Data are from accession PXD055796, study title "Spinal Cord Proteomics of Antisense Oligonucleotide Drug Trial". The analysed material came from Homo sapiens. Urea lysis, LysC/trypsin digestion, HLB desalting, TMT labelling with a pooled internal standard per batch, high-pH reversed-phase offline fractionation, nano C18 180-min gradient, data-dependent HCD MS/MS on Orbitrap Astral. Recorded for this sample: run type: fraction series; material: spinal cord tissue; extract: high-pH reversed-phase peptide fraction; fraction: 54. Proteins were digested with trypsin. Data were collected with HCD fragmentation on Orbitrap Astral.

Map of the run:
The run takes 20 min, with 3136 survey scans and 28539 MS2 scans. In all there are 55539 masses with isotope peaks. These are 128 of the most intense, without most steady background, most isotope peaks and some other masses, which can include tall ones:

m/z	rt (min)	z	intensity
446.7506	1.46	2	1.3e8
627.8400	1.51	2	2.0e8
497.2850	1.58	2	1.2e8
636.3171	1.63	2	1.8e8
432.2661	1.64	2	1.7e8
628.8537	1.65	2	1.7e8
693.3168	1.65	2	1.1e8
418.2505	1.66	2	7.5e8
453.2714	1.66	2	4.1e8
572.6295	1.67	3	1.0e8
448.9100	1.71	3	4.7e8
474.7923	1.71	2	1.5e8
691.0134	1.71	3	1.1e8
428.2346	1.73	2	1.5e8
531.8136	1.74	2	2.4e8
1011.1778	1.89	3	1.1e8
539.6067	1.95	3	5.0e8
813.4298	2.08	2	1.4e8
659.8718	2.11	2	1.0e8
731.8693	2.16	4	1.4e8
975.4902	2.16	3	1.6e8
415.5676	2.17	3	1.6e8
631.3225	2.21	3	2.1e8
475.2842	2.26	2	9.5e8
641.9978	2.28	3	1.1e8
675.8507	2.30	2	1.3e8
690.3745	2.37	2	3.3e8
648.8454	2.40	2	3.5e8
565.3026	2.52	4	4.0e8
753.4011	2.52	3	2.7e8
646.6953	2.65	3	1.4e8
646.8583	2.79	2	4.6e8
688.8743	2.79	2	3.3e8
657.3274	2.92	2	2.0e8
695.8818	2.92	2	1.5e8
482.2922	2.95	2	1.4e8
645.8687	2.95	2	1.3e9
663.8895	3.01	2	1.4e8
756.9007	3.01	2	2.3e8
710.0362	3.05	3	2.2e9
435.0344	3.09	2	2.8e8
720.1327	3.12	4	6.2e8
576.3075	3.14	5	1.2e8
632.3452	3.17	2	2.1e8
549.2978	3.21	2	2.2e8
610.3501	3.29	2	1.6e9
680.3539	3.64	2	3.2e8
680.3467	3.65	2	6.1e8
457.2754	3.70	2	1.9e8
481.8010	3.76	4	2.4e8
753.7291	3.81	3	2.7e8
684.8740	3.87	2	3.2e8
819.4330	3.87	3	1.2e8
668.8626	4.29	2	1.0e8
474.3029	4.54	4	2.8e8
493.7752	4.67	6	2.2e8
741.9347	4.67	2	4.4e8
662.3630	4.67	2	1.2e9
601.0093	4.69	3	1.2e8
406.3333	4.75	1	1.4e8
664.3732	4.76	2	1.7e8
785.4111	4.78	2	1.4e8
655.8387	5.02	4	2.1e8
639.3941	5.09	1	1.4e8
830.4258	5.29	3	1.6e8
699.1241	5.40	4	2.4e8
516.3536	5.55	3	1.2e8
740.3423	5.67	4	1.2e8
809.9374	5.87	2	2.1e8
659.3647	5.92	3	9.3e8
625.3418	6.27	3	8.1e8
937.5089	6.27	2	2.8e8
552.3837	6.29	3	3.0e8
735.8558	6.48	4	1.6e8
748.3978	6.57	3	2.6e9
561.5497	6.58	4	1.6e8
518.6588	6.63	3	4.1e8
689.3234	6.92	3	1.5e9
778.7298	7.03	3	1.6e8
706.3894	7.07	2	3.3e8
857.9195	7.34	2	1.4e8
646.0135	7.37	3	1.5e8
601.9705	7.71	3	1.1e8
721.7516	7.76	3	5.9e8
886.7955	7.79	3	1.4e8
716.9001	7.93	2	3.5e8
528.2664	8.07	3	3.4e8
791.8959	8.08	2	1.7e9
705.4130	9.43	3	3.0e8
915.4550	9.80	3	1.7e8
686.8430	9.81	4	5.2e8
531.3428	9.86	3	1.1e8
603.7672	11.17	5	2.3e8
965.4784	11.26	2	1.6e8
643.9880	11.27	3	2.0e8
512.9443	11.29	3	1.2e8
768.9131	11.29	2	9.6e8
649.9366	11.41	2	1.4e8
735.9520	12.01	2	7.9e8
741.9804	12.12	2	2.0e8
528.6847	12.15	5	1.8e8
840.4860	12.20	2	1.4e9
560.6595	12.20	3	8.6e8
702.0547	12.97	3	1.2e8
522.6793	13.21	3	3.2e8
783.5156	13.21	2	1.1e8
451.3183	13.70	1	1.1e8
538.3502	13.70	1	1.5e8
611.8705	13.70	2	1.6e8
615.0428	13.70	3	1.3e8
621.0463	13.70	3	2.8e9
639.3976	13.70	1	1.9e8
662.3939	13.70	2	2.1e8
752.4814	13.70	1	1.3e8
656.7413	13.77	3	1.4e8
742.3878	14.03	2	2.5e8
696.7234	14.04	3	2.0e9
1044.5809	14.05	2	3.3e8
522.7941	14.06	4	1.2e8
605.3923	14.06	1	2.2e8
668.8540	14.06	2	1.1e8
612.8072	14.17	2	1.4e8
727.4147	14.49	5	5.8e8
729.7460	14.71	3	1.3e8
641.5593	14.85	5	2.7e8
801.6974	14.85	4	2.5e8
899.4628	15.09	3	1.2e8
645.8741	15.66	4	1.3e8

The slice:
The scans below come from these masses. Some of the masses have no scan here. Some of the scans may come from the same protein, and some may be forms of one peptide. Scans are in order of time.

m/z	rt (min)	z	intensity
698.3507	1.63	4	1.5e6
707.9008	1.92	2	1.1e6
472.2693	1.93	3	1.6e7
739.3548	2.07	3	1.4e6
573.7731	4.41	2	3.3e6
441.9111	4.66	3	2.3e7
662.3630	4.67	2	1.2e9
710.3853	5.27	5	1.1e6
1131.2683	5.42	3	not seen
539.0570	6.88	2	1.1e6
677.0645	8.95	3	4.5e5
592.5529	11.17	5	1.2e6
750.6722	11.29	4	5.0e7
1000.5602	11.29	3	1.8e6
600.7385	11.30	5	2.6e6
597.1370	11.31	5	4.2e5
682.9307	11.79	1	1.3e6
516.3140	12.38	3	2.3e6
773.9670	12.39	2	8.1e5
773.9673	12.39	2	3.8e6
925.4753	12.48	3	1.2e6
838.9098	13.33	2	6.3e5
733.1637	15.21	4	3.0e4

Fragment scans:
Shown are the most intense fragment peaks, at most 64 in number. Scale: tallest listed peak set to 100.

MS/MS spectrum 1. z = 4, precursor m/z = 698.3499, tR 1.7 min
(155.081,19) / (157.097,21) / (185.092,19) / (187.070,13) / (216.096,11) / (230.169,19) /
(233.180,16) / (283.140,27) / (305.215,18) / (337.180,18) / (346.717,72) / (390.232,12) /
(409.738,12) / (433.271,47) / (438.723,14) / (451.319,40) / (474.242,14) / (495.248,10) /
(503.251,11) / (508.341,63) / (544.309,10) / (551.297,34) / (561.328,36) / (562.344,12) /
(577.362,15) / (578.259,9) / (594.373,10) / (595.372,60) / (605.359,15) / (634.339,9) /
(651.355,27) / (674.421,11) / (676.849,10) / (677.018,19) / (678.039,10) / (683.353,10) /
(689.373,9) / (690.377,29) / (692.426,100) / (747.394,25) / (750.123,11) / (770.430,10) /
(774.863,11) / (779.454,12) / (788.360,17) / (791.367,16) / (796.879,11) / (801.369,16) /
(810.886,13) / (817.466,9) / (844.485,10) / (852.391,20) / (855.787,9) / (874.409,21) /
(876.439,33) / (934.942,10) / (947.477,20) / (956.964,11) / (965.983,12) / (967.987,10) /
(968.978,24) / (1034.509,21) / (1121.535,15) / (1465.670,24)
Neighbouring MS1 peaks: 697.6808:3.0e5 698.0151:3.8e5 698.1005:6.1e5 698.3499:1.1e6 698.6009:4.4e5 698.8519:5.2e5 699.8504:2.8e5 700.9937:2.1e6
Putative peptide: (+304.21)-QQEGEASSQDM(+15.99)TAQVTSPSGK(+304.21), 90%
Protein: Filamin-C (FLNC, Q14315)
Peaks accounted for: 692.426 y4, 346.717 y4^2+, 508.341 y2, 595.372 y3, 433.271 b1, 451.319 y1, 561.328 b2, 876.439 b5, 690.377 b3, 747.394 b4, 1034.509 b7, 157.097 internal SP-CO, 947.477 b6, 185.092 internal SP, 305.215 intact tag, 1121.535 b8, 577.362 y3-H2O, 187.070 internal EG, 390.232 y5^2+, 779.454 y5, 674.421 y4-H2O, 216.096 internal SQ, 544.309 b2-NH3

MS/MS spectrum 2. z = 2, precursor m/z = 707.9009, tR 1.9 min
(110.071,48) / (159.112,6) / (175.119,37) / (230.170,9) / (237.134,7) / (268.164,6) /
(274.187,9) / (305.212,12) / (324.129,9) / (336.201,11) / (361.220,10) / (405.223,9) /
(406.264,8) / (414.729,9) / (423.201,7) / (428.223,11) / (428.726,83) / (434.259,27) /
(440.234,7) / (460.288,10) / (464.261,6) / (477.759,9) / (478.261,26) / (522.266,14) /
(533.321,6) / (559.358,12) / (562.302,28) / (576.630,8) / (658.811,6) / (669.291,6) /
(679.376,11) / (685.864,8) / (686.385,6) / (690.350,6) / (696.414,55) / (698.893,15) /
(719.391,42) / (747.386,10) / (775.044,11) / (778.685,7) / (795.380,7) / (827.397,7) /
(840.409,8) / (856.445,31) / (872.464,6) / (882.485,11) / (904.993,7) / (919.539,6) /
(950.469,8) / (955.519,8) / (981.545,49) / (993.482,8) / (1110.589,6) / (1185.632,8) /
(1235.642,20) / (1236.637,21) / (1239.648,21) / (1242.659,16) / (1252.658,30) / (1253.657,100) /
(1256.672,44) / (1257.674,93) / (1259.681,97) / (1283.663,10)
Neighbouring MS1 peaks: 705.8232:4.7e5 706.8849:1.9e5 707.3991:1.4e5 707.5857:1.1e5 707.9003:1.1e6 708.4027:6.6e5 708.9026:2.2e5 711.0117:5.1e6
Putative peptide: (+304.21)-EVGEHVVSVR, 99%
Protein: Filamin-C (FLNC, Q14315)
Peaks accounted for: 428.726 b5^2+, 696.414 y6, 981.545 y9, 110.071 H immonium, 719.391 b4, 175.119 y1, 856.445 b5, 562.302 b8-H2O^2+, 434.259 b1, 478.261 b6^2+, 698.893 parent-H2O^2+, 305.212 intact tag, 559.358 y5, 336.201 internal HVV, 882.485 y8, 460.288 y4, 361.220 y3, 324.129 internal GEH, 274.187 y2, 955.519 b6, 406.264 a1, 423.201 internal VGEH, 237.134 internal HV, 533.321 b2

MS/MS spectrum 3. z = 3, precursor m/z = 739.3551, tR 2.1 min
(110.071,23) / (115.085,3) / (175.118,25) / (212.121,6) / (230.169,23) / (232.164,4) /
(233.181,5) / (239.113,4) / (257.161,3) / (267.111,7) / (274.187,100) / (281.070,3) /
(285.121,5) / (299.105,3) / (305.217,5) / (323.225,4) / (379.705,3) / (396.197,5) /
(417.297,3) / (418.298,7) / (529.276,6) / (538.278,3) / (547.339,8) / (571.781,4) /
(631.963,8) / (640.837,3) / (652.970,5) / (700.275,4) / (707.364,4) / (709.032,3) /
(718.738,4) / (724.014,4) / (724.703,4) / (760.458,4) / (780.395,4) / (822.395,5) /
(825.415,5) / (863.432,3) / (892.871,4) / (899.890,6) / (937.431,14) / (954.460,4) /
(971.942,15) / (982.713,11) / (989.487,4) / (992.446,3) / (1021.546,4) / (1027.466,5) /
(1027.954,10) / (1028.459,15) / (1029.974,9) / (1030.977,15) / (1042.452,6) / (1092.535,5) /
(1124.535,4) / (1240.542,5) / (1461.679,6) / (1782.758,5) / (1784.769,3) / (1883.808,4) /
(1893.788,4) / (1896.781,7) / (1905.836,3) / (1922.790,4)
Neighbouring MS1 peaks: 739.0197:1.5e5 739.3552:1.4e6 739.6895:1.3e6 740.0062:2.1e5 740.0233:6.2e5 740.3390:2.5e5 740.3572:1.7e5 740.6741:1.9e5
Putative peptide: (+304.21)-IEC(+57.02)DDK(+304.21)GDGS(-18.01)C(+57.02)DVR, 30%; or (+304.21)-IEC(+57.02)DDK(+304.21)GDGSC(+57.02)D(-18.01)VR, 30%; or (+304.21)-IEC(+57.02)DDK(+304.21)GD(-18.01)GSC(+57.02)DVR, 25%
These differ only in where the modification sits.
Protein: Filamin-C (FLNC, Q14315) (or a close relative)
Peaks accounted for, taking the likeliest candidate: 274.187 y2, 175.118 y1, 971.942 b12^2+, 937.431 b5, 547.339 b2, 418.298 b1, 899.890 y13^2+, 825.415 b10-H2O^2+, 822.395 b4, 707.364 b3, 257.161 y2-NH3

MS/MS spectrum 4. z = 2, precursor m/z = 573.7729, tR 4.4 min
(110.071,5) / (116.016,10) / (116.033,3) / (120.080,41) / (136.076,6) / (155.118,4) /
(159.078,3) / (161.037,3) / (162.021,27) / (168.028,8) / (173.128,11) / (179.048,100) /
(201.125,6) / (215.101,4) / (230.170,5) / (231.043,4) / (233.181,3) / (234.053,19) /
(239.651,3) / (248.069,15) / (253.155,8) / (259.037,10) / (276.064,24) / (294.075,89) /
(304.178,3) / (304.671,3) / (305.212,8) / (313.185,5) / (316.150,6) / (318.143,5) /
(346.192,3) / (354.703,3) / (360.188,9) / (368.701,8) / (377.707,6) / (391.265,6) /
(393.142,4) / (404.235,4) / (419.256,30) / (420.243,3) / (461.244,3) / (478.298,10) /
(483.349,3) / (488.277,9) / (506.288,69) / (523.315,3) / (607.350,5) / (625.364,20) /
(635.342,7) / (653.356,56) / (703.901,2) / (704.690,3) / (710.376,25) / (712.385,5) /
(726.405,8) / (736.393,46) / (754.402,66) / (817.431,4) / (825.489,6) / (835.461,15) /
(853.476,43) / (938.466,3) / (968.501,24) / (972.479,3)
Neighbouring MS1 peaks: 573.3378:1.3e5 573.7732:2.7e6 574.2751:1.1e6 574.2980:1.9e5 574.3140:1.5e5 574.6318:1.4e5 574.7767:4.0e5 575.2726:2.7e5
Putative peptide: (+304.21)-NSFTVDC(+57.02), 99%
Protein: Filamin-C (FLNC, Q14315) (or a close relative)
Peaks accounted for: 179.048 y1, 294.075 y2, 506.288 b2, 754.402 b4, 653.356 b3, 736.393 b4-H2O, 853.476 b5, 120.080 F immonium, 419.256 b1, 276.064 y2-H2O, 968.501 b6, 625.364 a3, 835.461 b5-H2O, 173.128 internal TV-CO, 478.298 a2, 488.277 b2-H2O, 726.405 a4, 305.212 intact tag, 635.342 b3-H2O, 391.265 a1, 201.125 internal TV, 316.150 internal TVD, 393.142 y3, 215.101 internal VD, 161.037 y1-H2O

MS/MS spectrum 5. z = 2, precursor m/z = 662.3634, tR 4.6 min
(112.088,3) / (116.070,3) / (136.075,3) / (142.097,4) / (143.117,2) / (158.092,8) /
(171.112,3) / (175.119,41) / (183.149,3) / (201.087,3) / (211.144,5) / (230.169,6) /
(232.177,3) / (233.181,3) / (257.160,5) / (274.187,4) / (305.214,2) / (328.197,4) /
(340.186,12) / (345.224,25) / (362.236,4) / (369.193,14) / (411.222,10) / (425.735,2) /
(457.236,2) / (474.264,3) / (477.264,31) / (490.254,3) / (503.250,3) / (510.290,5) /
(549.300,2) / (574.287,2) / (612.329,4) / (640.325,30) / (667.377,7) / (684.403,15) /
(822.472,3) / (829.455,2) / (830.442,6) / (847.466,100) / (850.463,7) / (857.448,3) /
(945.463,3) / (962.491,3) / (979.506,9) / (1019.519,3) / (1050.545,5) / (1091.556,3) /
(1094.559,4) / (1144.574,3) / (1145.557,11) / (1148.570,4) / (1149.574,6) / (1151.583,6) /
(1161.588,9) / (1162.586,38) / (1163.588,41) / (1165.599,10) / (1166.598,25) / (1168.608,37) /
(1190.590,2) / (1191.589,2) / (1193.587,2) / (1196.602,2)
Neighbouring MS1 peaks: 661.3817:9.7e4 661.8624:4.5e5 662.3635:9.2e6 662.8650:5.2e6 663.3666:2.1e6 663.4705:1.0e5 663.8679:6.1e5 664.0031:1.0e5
Putative peptide: (+304.21)-GDYPLEAVR, 99%
Protein: Pyruvate kinase PKM (PKM, P14618)
Peaks accounted for: 847.466 y7, 175.119 y1, 477.264 b2, 640.325 b3, 345.224 y3, 684.403 y6, 340.186 internal PLE, 411.222 internal PLEA, 979.506 b6, 158.092 y1-NH3, 667.377 y6-NH3, 850.463 b5, 830.442 y7-NH3, 211.144 internal PL, 257.160 y2-NH3, 510.290 internal PLEAV, 1050.545 b7, 274.187 y2, 328.197 y3-NH3, 362.236 b1, 612.329 a3, 945.463 y8-NH3, 503.250 internal YPLE, 171.112 internal AV, 962.491 y8, 822.472 a5, 112.088 R-NH3 immonium, 183.149 internal PL-CO, 474.264 y4, 136.075 Y immonium, 201.087 internal EA, 829.455 y7-H2O, 305.214 intact tag, 457.236 y4-NH3, 143.117 internal AV-CO

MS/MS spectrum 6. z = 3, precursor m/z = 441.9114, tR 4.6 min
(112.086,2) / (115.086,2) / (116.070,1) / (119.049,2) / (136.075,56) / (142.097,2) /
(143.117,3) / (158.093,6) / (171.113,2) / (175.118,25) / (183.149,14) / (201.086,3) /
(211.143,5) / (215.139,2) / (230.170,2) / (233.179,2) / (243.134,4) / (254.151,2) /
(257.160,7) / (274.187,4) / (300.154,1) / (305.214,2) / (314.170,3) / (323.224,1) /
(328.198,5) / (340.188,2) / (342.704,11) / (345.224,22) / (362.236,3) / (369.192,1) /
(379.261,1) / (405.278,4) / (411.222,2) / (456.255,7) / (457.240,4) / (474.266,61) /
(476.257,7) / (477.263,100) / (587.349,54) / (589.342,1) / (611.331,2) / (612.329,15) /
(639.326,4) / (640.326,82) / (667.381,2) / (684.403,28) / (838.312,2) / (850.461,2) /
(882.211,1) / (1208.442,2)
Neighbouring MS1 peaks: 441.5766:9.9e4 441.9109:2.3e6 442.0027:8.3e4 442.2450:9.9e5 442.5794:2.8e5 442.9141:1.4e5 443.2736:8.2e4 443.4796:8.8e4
Same neutral mass as scan 5, at another charge and at about the same time. The peaks in common include scan 5's b2, b3, b5, y1, y2, y3, y4 and y6.
Putative peptide: (+304.21)-GDYPLEAVR, 99%
Protein: Pyruvate kinase PKM (PKM, P14618)
Peaks accounted for: 477.263 b2, 640.326 b3, 474.266 y4, 136.075 Y immonium, 587.349 y5, 684.403 y6, 175.118 y1, 345.224 y3, 612.329 a3, 183.149 internal PL-CO, 342.704 y6^2+, 257.160 y2-NH3, 456.255 y4-H2O, 158.093 y1-NH3, 211.143 internal PL, 328.198 y3-NH3, 243.134 internal LE, 457.240 y4-NH3, 274.187 y2, 201.086 internal EA, 362.236 b1, 143.117 internal AV-CO, 314.170 internal LEA, 411.222 internal PLEA, 171.113 internal AV, 215.139 internal LE-CO, 305.214 intact tag, 667.381 y6-NH3, 112.086 R-NH3 immonium, 340.188 internal PLE, 850.461 b5, 300.154 internal EAV

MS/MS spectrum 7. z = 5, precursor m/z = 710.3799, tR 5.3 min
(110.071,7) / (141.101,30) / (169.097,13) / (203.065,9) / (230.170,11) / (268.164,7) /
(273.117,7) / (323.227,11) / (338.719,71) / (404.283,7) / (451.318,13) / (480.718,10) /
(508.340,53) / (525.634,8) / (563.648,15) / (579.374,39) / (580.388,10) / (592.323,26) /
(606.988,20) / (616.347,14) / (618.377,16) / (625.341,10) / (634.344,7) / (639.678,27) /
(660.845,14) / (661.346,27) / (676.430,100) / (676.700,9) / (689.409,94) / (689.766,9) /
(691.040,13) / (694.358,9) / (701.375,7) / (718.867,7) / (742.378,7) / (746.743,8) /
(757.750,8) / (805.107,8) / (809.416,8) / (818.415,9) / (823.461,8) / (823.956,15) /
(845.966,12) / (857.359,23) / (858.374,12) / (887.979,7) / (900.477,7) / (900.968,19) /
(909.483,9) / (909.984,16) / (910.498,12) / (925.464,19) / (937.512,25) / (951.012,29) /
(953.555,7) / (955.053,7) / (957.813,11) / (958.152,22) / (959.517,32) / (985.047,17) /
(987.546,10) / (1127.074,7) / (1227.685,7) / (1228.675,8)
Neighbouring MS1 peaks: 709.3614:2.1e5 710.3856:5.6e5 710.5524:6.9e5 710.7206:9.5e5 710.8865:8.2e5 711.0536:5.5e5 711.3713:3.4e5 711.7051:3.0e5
Putative peptide: (+304.21)-R(+0.98)AEHQDK(+304.21)VDEVPGLSGQSDDVPAGK(+304.21), 70%; or (+304.21)-RAEHQ(+0.98)DK(+304.21)VDEVPGLSGQSDDVPAGK(+304.21), 15%
These differ only in where the modification sits.
Protein: Breast carcinoma-amplified sequence 1 (BCAS1, O75363)
Peaks accounted for, taking the likeliest candidate: 676.430 y4, 338.719 y4^2+, 508.340 y2, 579.374 y3, 639.678 b11^3+, 958.152 b21^3+, 900.968 b10-NH3^2+, 909.984 b10^2+ 13C, 563.648 b9^3+, 451.318 y1, 691.040 b13^3+, 987.546 y7-H2O, 909.483 b10^2+, 757.750 b15^3+, 110.071 H immonium, 900.477 b10-H2O^2+, 268.164 internal PGL, 273.117 internal SGQ

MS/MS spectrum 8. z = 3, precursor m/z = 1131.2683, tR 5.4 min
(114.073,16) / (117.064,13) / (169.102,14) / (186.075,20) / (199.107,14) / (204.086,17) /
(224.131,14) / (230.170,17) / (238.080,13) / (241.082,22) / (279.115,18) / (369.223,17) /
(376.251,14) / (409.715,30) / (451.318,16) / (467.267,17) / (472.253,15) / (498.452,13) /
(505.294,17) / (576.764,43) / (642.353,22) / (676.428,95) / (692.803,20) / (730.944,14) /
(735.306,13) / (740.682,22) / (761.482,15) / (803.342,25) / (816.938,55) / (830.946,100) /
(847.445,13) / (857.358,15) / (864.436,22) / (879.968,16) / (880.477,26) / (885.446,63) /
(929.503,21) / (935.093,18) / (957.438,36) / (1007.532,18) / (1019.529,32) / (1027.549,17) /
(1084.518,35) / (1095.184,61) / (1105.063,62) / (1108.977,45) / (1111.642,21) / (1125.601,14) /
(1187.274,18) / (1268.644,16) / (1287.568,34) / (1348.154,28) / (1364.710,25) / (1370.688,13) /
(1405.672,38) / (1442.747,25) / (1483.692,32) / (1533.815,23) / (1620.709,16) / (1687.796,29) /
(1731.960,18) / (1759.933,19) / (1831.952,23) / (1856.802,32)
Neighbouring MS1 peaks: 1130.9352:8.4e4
Putative peptide: (+304.21)-AEHQDK(+304.21)VDEVPGLSGQSDDVPAGK(+304.21) with an M+1 precursor, 90%
Protein: Breast carcinoma-amplified sequence 1 (BCAS1, O75363)
Peaks accounted for: 830.946 b9^2+, 676.428 y4, 885.446 b5, 880.477 b10^2+, 1364.710 y11, 642.353 b3, 1759.933 b10, 1731.960 a10, 505.294 b2, 451.318 y1, 376.251 b1

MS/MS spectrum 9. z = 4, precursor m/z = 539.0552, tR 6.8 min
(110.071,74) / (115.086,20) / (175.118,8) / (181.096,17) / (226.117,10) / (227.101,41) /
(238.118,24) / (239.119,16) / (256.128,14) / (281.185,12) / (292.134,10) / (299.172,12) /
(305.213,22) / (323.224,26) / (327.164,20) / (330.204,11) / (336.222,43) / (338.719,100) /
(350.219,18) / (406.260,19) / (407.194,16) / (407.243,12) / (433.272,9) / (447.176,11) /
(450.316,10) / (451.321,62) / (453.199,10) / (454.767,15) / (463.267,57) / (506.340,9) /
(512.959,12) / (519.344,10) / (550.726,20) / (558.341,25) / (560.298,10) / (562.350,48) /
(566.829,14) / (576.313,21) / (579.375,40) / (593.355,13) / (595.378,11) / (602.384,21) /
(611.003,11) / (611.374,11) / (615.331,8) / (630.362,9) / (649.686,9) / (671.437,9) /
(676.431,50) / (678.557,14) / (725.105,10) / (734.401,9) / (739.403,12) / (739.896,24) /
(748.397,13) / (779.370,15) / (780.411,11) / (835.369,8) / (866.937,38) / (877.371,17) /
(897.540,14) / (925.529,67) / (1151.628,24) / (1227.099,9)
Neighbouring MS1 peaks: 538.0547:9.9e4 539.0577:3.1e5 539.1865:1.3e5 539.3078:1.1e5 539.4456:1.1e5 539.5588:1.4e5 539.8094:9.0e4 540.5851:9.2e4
Putative peptide: (+304.21)-TIT(-18.01)PPEPEPTGAPQK(+304.21), 85%
Protein: Breast carcinoma-amplified sequence 1 (BCAS1, O75363)
Peaks accounted for: 338.719 y3^2+, 925.529 b6, 451.321 y1, 676.431 y3, 562.350 y2-NH3, 579.375 y2, 1151.628 b8, 238.118 internal PTG-H2O, 305.213 intact tag, 602.384 b3, 327.164 internal PTGA, 406.260 b1, 407.194 internal T(-18.01)PPE, 897.540 a6, 256.128 internal PTG, 330.204 y3-NH3^2+, 453.199 internal PEPE, 226.117 internal GAP, 519.344 b2

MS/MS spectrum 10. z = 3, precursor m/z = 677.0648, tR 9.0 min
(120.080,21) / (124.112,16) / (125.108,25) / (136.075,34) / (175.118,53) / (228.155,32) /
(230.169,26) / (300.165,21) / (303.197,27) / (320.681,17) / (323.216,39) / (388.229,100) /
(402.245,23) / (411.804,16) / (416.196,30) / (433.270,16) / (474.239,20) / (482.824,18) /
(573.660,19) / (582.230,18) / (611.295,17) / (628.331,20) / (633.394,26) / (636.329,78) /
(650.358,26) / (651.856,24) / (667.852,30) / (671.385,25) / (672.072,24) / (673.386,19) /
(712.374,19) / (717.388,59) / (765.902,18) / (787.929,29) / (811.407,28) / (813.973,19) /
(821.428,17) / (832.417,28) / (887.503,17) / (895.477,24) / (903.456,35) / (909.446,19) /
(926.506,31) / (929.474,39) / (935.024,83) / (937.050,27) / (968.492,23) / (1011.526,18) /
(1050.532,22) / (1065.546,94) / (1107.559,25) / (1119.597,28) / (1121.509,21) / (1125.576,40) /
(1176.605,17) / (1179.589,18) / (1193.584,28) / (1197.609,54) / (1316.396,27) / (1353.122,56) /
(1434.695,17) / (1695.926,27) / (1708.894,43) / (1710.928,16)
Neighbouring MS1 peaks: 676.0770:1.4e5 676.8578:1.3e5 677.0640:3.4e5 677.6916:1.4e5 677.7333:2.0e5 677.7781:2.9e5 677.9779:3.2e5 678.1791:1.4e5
Putative peptide: (+304.21)-K(+304.21)LNPFGNTFLNR, 99%
Protein: EH domain-containing protein 2 (EHD2, Q9NZN4)
Peaks accounted for: 1065.546 y9, 175.118 y1, 650.358 y5, 633.394 b6^2+, 671.385 parent-NH3^3+, 968.492 y8, 402.245 y3, 120.080 F immonium, 1179.589 y10, 482.824 b3^2+, 821.428 y7

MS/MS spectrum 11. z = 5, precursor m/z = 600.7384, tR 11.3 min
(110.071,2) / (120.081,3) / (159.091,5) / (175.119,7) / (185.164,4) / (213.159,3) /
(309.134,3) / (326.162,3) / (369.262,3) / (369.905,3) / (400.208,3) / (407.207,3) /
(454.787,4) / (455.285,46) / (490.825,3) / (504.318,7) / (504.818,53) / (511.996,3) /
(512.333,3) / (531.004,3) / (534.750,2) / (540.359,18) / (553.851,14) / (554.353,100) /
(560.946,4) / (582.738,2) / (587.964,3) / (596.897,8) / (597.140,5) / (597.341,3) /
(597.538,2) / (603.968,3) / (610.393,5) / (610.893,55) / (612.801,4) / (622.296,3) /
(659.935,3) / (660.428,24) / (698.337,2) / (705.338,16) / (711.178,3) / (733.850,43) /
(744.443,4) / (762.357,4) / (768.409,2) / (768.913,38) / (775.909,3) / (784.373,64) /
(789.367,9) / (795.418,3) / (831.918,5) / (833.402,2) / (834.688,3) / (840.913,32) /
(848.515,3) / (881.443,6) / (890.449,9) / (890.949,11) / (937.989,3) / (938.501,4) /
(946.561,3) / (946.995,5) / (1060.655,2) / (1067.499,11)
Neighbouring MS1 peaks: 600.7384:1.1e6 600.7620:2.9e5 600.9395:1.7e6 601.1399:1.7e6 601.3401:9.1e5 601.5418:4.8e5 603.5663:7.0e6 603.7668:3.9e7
Putative peptide: (+304.21)-K(+304.21)GDVVIVLTGWRPGSGFTNTMR, 99%
Protein: Pyruvate kinase PKM (PKM, P14618)
Peaks accounted for: 554.353 b5^2+, 784.373 y14^2+, 610.893 b6^2+, 504.818 b4^2+, 455.285 b3^2+, 733.850 y13^2+, 840.913 y15^2+, 660.428 b7^2+, 705.338 y12^2+, 890.949 y16^2+ 13C, 1067.499 y10, 890.449 y16^2+, 175.119 y1, 881.443 y16-H2O^2+, 831.918 y15-H2O^2+, 597.140 parent-H2O^5+, 159.091 W immonium, 946.995 y17^2+, 185.164 internal VI-CO, 744.443 b16^3+, 560.946 y15^3+, 120.081 F immonium, 213.159 internal VI, 597.341 parent-H2O^5+ 13C, 937.989 y17-H2O^2+, 407.207 y3, 400.208 internal GWR, 622.296 y5, 369.262 b1^2+, 597.538 parent-H2O^5+ 13C2

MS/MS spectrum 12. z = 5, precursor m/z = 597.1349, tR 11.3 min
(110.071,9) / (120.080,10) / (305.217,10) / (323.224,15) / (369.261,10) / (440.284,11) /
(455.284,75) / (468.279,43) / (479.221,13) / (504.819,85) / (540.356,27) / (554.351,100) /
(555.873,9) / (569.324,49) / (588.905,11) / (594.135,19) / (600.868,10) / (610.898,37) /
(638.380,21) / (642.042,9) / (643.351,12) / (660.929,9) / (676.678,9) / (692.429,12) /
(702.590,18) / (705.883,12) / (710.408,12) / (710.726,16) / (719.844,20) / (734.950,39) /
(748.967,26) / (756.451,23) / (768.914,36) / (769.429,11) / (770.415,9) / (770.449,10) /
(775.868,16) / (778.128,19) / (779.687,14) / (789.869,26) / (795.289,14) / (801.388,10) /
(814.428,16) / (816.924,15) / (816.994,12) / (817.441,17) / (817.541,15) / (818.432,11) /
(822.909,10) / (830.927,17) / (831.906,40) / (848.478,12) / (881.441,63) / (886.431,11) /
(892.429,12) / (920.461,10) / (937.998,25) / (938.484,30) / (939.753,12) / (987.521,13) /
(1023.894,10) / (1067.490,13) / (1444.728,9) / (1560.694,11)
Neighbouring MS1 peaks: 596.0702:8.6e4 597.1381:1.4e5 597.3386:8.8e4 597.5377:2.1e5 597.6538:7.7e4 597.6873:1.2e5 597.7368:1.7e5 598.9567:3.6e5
Putative peptide: (+304.21)-K(+304.21)GDVVIVLT(-18.01)GWRPGSGFTNTMR, 35%
Protein: Pyruvate kinase PKM (PKM, P14618), if the peptide is right
Peaks accounted for: 554.351 b5^2+, 504.819 b4^2+, 455.284 b3^2+, 881.441 y16^2+, 831.906 y15^2+, 610.898 b6^2+, 987.521 y18^2+, 1067.490 y10, 822.909 y15-H2O^2+, 120.080 F immonium, 369.261 b1^2+

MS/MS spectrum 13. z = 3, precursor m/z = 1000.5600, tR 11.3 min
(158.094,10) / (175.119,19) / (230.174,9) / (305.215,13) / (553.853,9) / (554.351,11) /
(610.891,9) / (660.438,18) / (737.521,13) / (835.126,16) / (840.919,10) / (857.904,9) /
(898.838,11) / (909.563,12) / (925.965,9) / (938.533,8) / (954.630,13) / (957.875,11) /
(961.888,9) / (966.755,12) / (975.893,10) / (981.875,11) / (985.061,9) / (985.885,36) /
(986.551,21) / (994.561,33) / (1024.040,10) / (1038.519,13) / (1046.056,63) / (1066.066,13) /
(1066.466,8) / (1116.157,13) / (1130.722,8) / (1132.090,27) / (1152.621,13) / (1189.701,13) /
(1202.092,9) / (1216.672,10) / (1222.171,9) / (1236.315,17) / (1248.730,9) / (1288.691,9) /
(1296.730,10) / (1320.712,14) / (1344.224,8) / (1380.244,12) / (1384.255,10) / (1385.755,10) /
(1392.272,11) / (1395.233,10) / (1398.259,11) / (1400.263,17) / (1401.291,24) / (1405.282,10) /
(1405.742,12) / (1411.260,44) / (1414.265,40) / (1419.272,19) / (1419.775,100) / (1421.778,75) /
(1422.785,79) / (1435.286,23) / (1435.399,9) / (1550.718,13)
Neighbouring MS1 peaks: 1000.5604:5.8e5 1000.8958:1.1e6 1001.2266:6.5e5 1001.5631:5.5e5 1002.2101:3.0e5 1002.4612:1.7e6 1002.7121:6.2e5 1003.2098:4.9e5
Same neutral mass as scan 11, in a different charge state and at about the same time. The peaks in common include that scan's b5^2+, b6^2+, b7^2+, y1 and y15^2+.
Putative peptide: (+304.21)-K(+304.21)GDVVIVLTGWRPGSGFTNTMR, 90%
Protein: Pyruvate kinase PKM (PKM, P14618)
Peaks accounted for: 1046.056 y19^2+, 994.561 parent-H2O^3+, 1132.090 y21^2+, 175.119 y1, 660.438 b7^2+, 1550.718 y14-NH3, 1116.157 b16^2+, 737.521 b1, 1189.701 b17^2+, 305.215 intact tag, 909.563 b3, 554.351 b5^2+, 840.919 y15^2+, 158.094 y1-NH3, 610.891 b6^2+

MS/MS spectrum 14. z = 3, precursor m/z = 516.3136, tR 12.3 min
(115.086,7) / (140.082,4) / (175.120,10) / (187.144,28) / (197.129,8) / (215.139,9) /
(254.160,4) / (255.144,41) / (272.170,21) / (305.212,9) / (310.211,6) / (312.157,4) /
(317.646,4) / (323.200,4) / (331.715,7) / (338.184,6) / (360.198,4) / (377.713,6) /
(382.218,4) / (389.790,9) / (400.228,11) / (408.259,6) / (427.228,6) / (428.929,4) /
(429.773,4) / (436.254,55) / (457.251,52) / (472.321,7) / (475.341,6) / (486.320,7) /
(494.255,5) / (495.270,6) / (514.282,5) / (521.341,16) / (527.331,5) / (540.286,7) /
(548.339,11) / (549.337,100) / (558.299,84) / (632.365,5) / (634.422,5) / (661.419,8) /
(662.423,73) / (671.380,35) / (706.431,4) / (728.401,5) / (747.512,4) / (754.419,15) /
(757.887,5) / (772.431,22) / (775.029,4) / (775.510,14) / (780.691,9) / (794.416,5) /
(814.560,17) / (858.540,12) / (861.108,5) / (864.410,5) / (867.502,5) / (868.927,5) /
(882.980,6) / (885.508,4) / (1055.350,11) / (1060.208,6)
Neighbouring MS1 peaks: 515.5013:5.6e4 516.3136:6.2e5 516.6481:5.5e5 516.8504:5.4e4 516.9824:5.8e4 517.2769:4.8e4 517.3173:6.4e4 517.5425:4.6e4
Putative peptide: (+304.21)-MILLTLTGQPR, 99%
Protein: NADH-ubiquinone oxidoreductase chain 5 (MT-ND5, P03915)
Peaks accounted for: 549.337 b2, 558.299 y5, 662.423 b3, 436.254 b1, 457.251 y4, 255.144 y2-NH3, 671.380 y6, 187.144 internal LT-CO, 772.431 y7, 272.170 y2, 521.341 a2, 754.419 y7-H2O, 775.510 b4, 858.540 b5-H2O, 400.228 y3, 175.120 y1, 305.212 intact tag, 215.139 internal LT, 197.129 internal LT-H2O, 540.286 y5-H2O, 408.259 a1, 377.713 y7-H2O^2+, 634.422 a3, 867.502 y8-H2O, 254.160 y2-H2O, 885.508 y8, 382.218 y3-H2O, 747.512 a4

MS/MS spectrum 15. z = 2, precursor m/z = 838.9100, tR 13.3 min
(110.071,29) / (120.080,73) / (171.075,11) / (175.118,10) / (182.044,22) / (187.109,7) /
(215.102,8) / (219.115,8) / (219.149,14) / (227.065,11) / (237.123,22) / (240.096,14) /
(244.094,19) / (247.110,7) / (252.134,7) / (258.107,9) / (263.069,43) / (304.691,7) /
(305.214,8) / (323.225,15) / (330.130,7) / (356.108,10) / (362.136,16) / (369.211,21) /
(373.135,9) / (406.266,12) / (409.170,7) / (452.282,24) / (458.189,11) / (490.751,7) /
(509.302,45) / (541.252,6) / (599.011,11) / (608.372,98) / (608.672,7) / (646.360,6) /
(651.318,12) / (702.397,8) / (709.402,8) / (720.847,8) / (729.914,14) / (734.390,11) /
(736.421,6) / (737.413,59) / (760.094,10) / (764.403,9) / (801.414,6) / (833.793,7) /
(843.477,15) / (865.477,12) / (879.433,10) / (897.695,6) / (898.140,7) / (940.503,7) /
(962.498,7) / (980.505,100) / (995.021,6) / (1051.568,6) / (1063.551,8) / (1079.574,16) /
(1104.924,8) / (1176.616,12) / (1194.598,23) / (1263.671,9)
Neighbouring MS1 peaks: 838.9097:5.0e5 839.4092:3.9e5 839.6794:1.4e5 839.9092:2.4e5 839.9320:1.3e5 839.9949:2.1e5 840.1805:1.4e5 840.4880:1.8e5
Putative peptide: (+304.21)-FGVEQDVDM(+15.99)VFA, 99%
Protein: Pyruvate kinase PKM (PKM, P14618)
Peaks accounted for: 980.505 b6, 608.372 b3, 120.080 F immonium, 737.413 b4, 509.302 b2, 263.069 internal DM(+15.99), 452.282 b1, 1194.598 b8, 237.123 y2, 244.094 internal QD, 362.136 internal VDM(+15.99), 1079.574 b7, 240.096 internal EQ-H2O, 865.477 b5, 458.189 internal QDVD, 373.135 internal EQD, 258.107 internal EQ, 219.115 internal M(+15.99)V-CO, 305.214 intact tag, 215.102 internal DV, 330.130 internal DVD, 962.498 b6-H2O, 187.109 internal DV-CO, 247.110 internal M(+15.99)V, 1051.568 a7

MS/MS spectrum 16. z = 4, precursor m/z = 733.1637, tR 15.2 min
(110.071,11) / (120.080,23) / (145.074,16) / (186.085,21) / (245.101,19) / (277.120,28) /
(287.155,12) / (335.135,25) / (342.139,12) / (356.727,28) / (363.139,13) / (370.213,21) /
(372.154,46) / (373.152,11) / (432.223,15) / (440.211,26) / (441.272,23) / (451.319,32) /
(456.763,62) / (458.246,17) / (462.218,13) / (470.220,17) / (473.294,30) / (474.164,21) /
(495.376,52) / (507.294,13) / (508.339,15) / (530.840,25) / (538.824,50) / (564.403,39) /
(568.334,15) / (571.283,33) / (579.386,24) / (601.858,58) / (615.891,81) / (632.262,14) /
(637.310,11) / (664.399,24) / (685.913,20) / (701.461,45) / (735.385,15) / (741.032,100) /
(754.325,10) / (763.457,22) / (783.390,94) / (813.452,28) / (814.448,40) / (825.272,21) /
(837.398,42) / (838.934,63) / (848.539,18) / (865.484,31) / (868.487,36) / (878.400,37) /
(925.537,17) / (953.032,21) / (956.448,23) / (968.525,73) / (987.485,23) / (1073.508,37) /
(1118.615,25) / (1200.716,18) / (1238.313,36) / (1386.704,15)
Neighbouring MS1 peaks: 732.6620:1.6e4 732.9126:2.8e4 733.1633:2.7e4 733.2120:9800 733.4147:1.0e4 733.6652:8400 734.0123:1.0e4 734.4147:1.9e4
Putative peptide: (+304.21)-YTIMVLFANQEIPASPFHIK(+304.21) with an M+2 precursor, 90%
Protein: Filamin-C (FLNC, Q14315)
Peaks accounted for: 701.461 y3, 814.448 b4 13C, 564.403 y2, 451.319 y1, 473.294 y5^2+, 813.452 b4, 664.399 b3-H2O, 120.080 F immonium, 848.539 y4, 1200.716 y8, 110.071 H immonium

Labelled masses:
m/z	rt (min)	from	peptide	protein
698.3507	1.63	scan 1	(+304.21)-QQEGEASSQDM(+15.99)TAQVTSPSGK(+304.21)	FLNC
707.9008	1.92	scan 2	(+304.21)-EVGEHVVSVR	FLNC
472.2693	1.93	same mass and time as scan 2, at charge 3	(+304.21)-EVGEHVVSVR	FLNC
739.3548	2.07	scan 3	(+304.21)-IEC(+57.02)DDK(+304.21)GDGS(-18.01)C(+57.02)DVR (site uncertain)	FLNC (or a close relative)
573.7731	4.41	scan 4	(+304.21)-NSFTVDC(+57.02)	FLNC (or a close relative)
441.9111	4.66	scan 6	(+304.21)-GDYPLEAVR	PKM
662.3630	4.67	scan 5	(+304.21)-GDYPLEAVR	PKM
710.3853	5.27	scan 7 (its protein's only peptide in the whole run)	(+304.21)-R(+0.98)AEHQDK(+304.21)VDEVPGLSGQSDDVPAGK(+304.21) (site uncertain)	BCAS1 (rests on one peptide)
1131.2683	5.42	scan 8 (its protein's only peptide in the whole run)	(+304.21)-AEHQDK(+304.21)VDEVPGLSGQSDDVPAGK(+304.21) with an M+1 precursor	BCAS1 (rests on one peptide)
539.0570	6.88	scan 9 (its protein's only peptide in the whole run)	(+304.21)-TIT(-18.01)PPEPEPTGAPQK(+304.21)	BCAS1 (rests on one peptide)
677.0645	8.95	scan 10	(+304.21)-K(+304.21)LNPFGNTFLNR	EHD2
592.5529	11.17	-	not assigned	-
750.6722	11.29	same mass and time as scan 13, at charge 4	(+304.21)-K(+304.21)GDVVIVLTGWRPGSGFTNTMR	PKM
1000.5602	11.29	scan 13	(+304.21)-K(+304.21)GDVVIVLTGWRPGSGFTNTMR	PKM
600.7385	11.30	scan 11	(+304.21)-K(+304.21)GDVVIVLTGWRPGSGFTNTMR	PKM
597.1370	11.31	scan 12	(+304.21)-K(+304.21)GDVVIVLT(-18.01)GWRPGSGFTNTMR (only a guess)	PKM, if the peptide is right
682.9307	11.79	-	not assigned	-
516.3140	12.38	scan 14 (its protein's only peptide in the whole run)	(+304.21)-MILLTLTGQPR	MT-ND5 (rests on one peptide)
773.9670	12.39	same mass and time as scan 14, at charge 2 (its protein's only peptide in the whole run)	(+304.21)-MILLTLTGQPR	MT-ND5 (rests on one peptide)
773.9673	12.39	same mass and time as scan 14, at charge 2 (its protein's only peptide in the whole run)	(+304.21)-MILLTLTGQPR	MT-ND5 (rests on one peptide)
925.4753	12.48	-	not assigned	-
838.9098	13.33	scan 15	(+304.21)-FGVEQDVDM(+15.99)VFA	PKM
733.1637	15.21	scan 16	(+304.21)-YTIMVLFANQEIPASPFHIK(+304.21) with an M+2 precursor	FLNC

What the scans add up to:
- Scans 1, 2, 3, 4 and 16: 5 peptides of Filamin-C (FLNC, Q14315). These scans cover residues 616-629, 841-860, 2009-2018, 2240-2260 and 2654-2660 of its 2725 residues. 2 of the peptides could also come from a close relative.
- Scans 5, 6, 11, 13 and 15: 3 peptides of Pyruvate kinase PKM (PKM, P14618). These scans cover residues 231-242, 368-376 and 505-526 of its 531 residues. Scan 12 may belong here too.
- Scans 7, 8 and 9: 3 peptides of Breast carcinoma-amplified sequence 1 (BCAS1, O75363). These scans cover residues 217-241 and 480-494 of its 584 residues.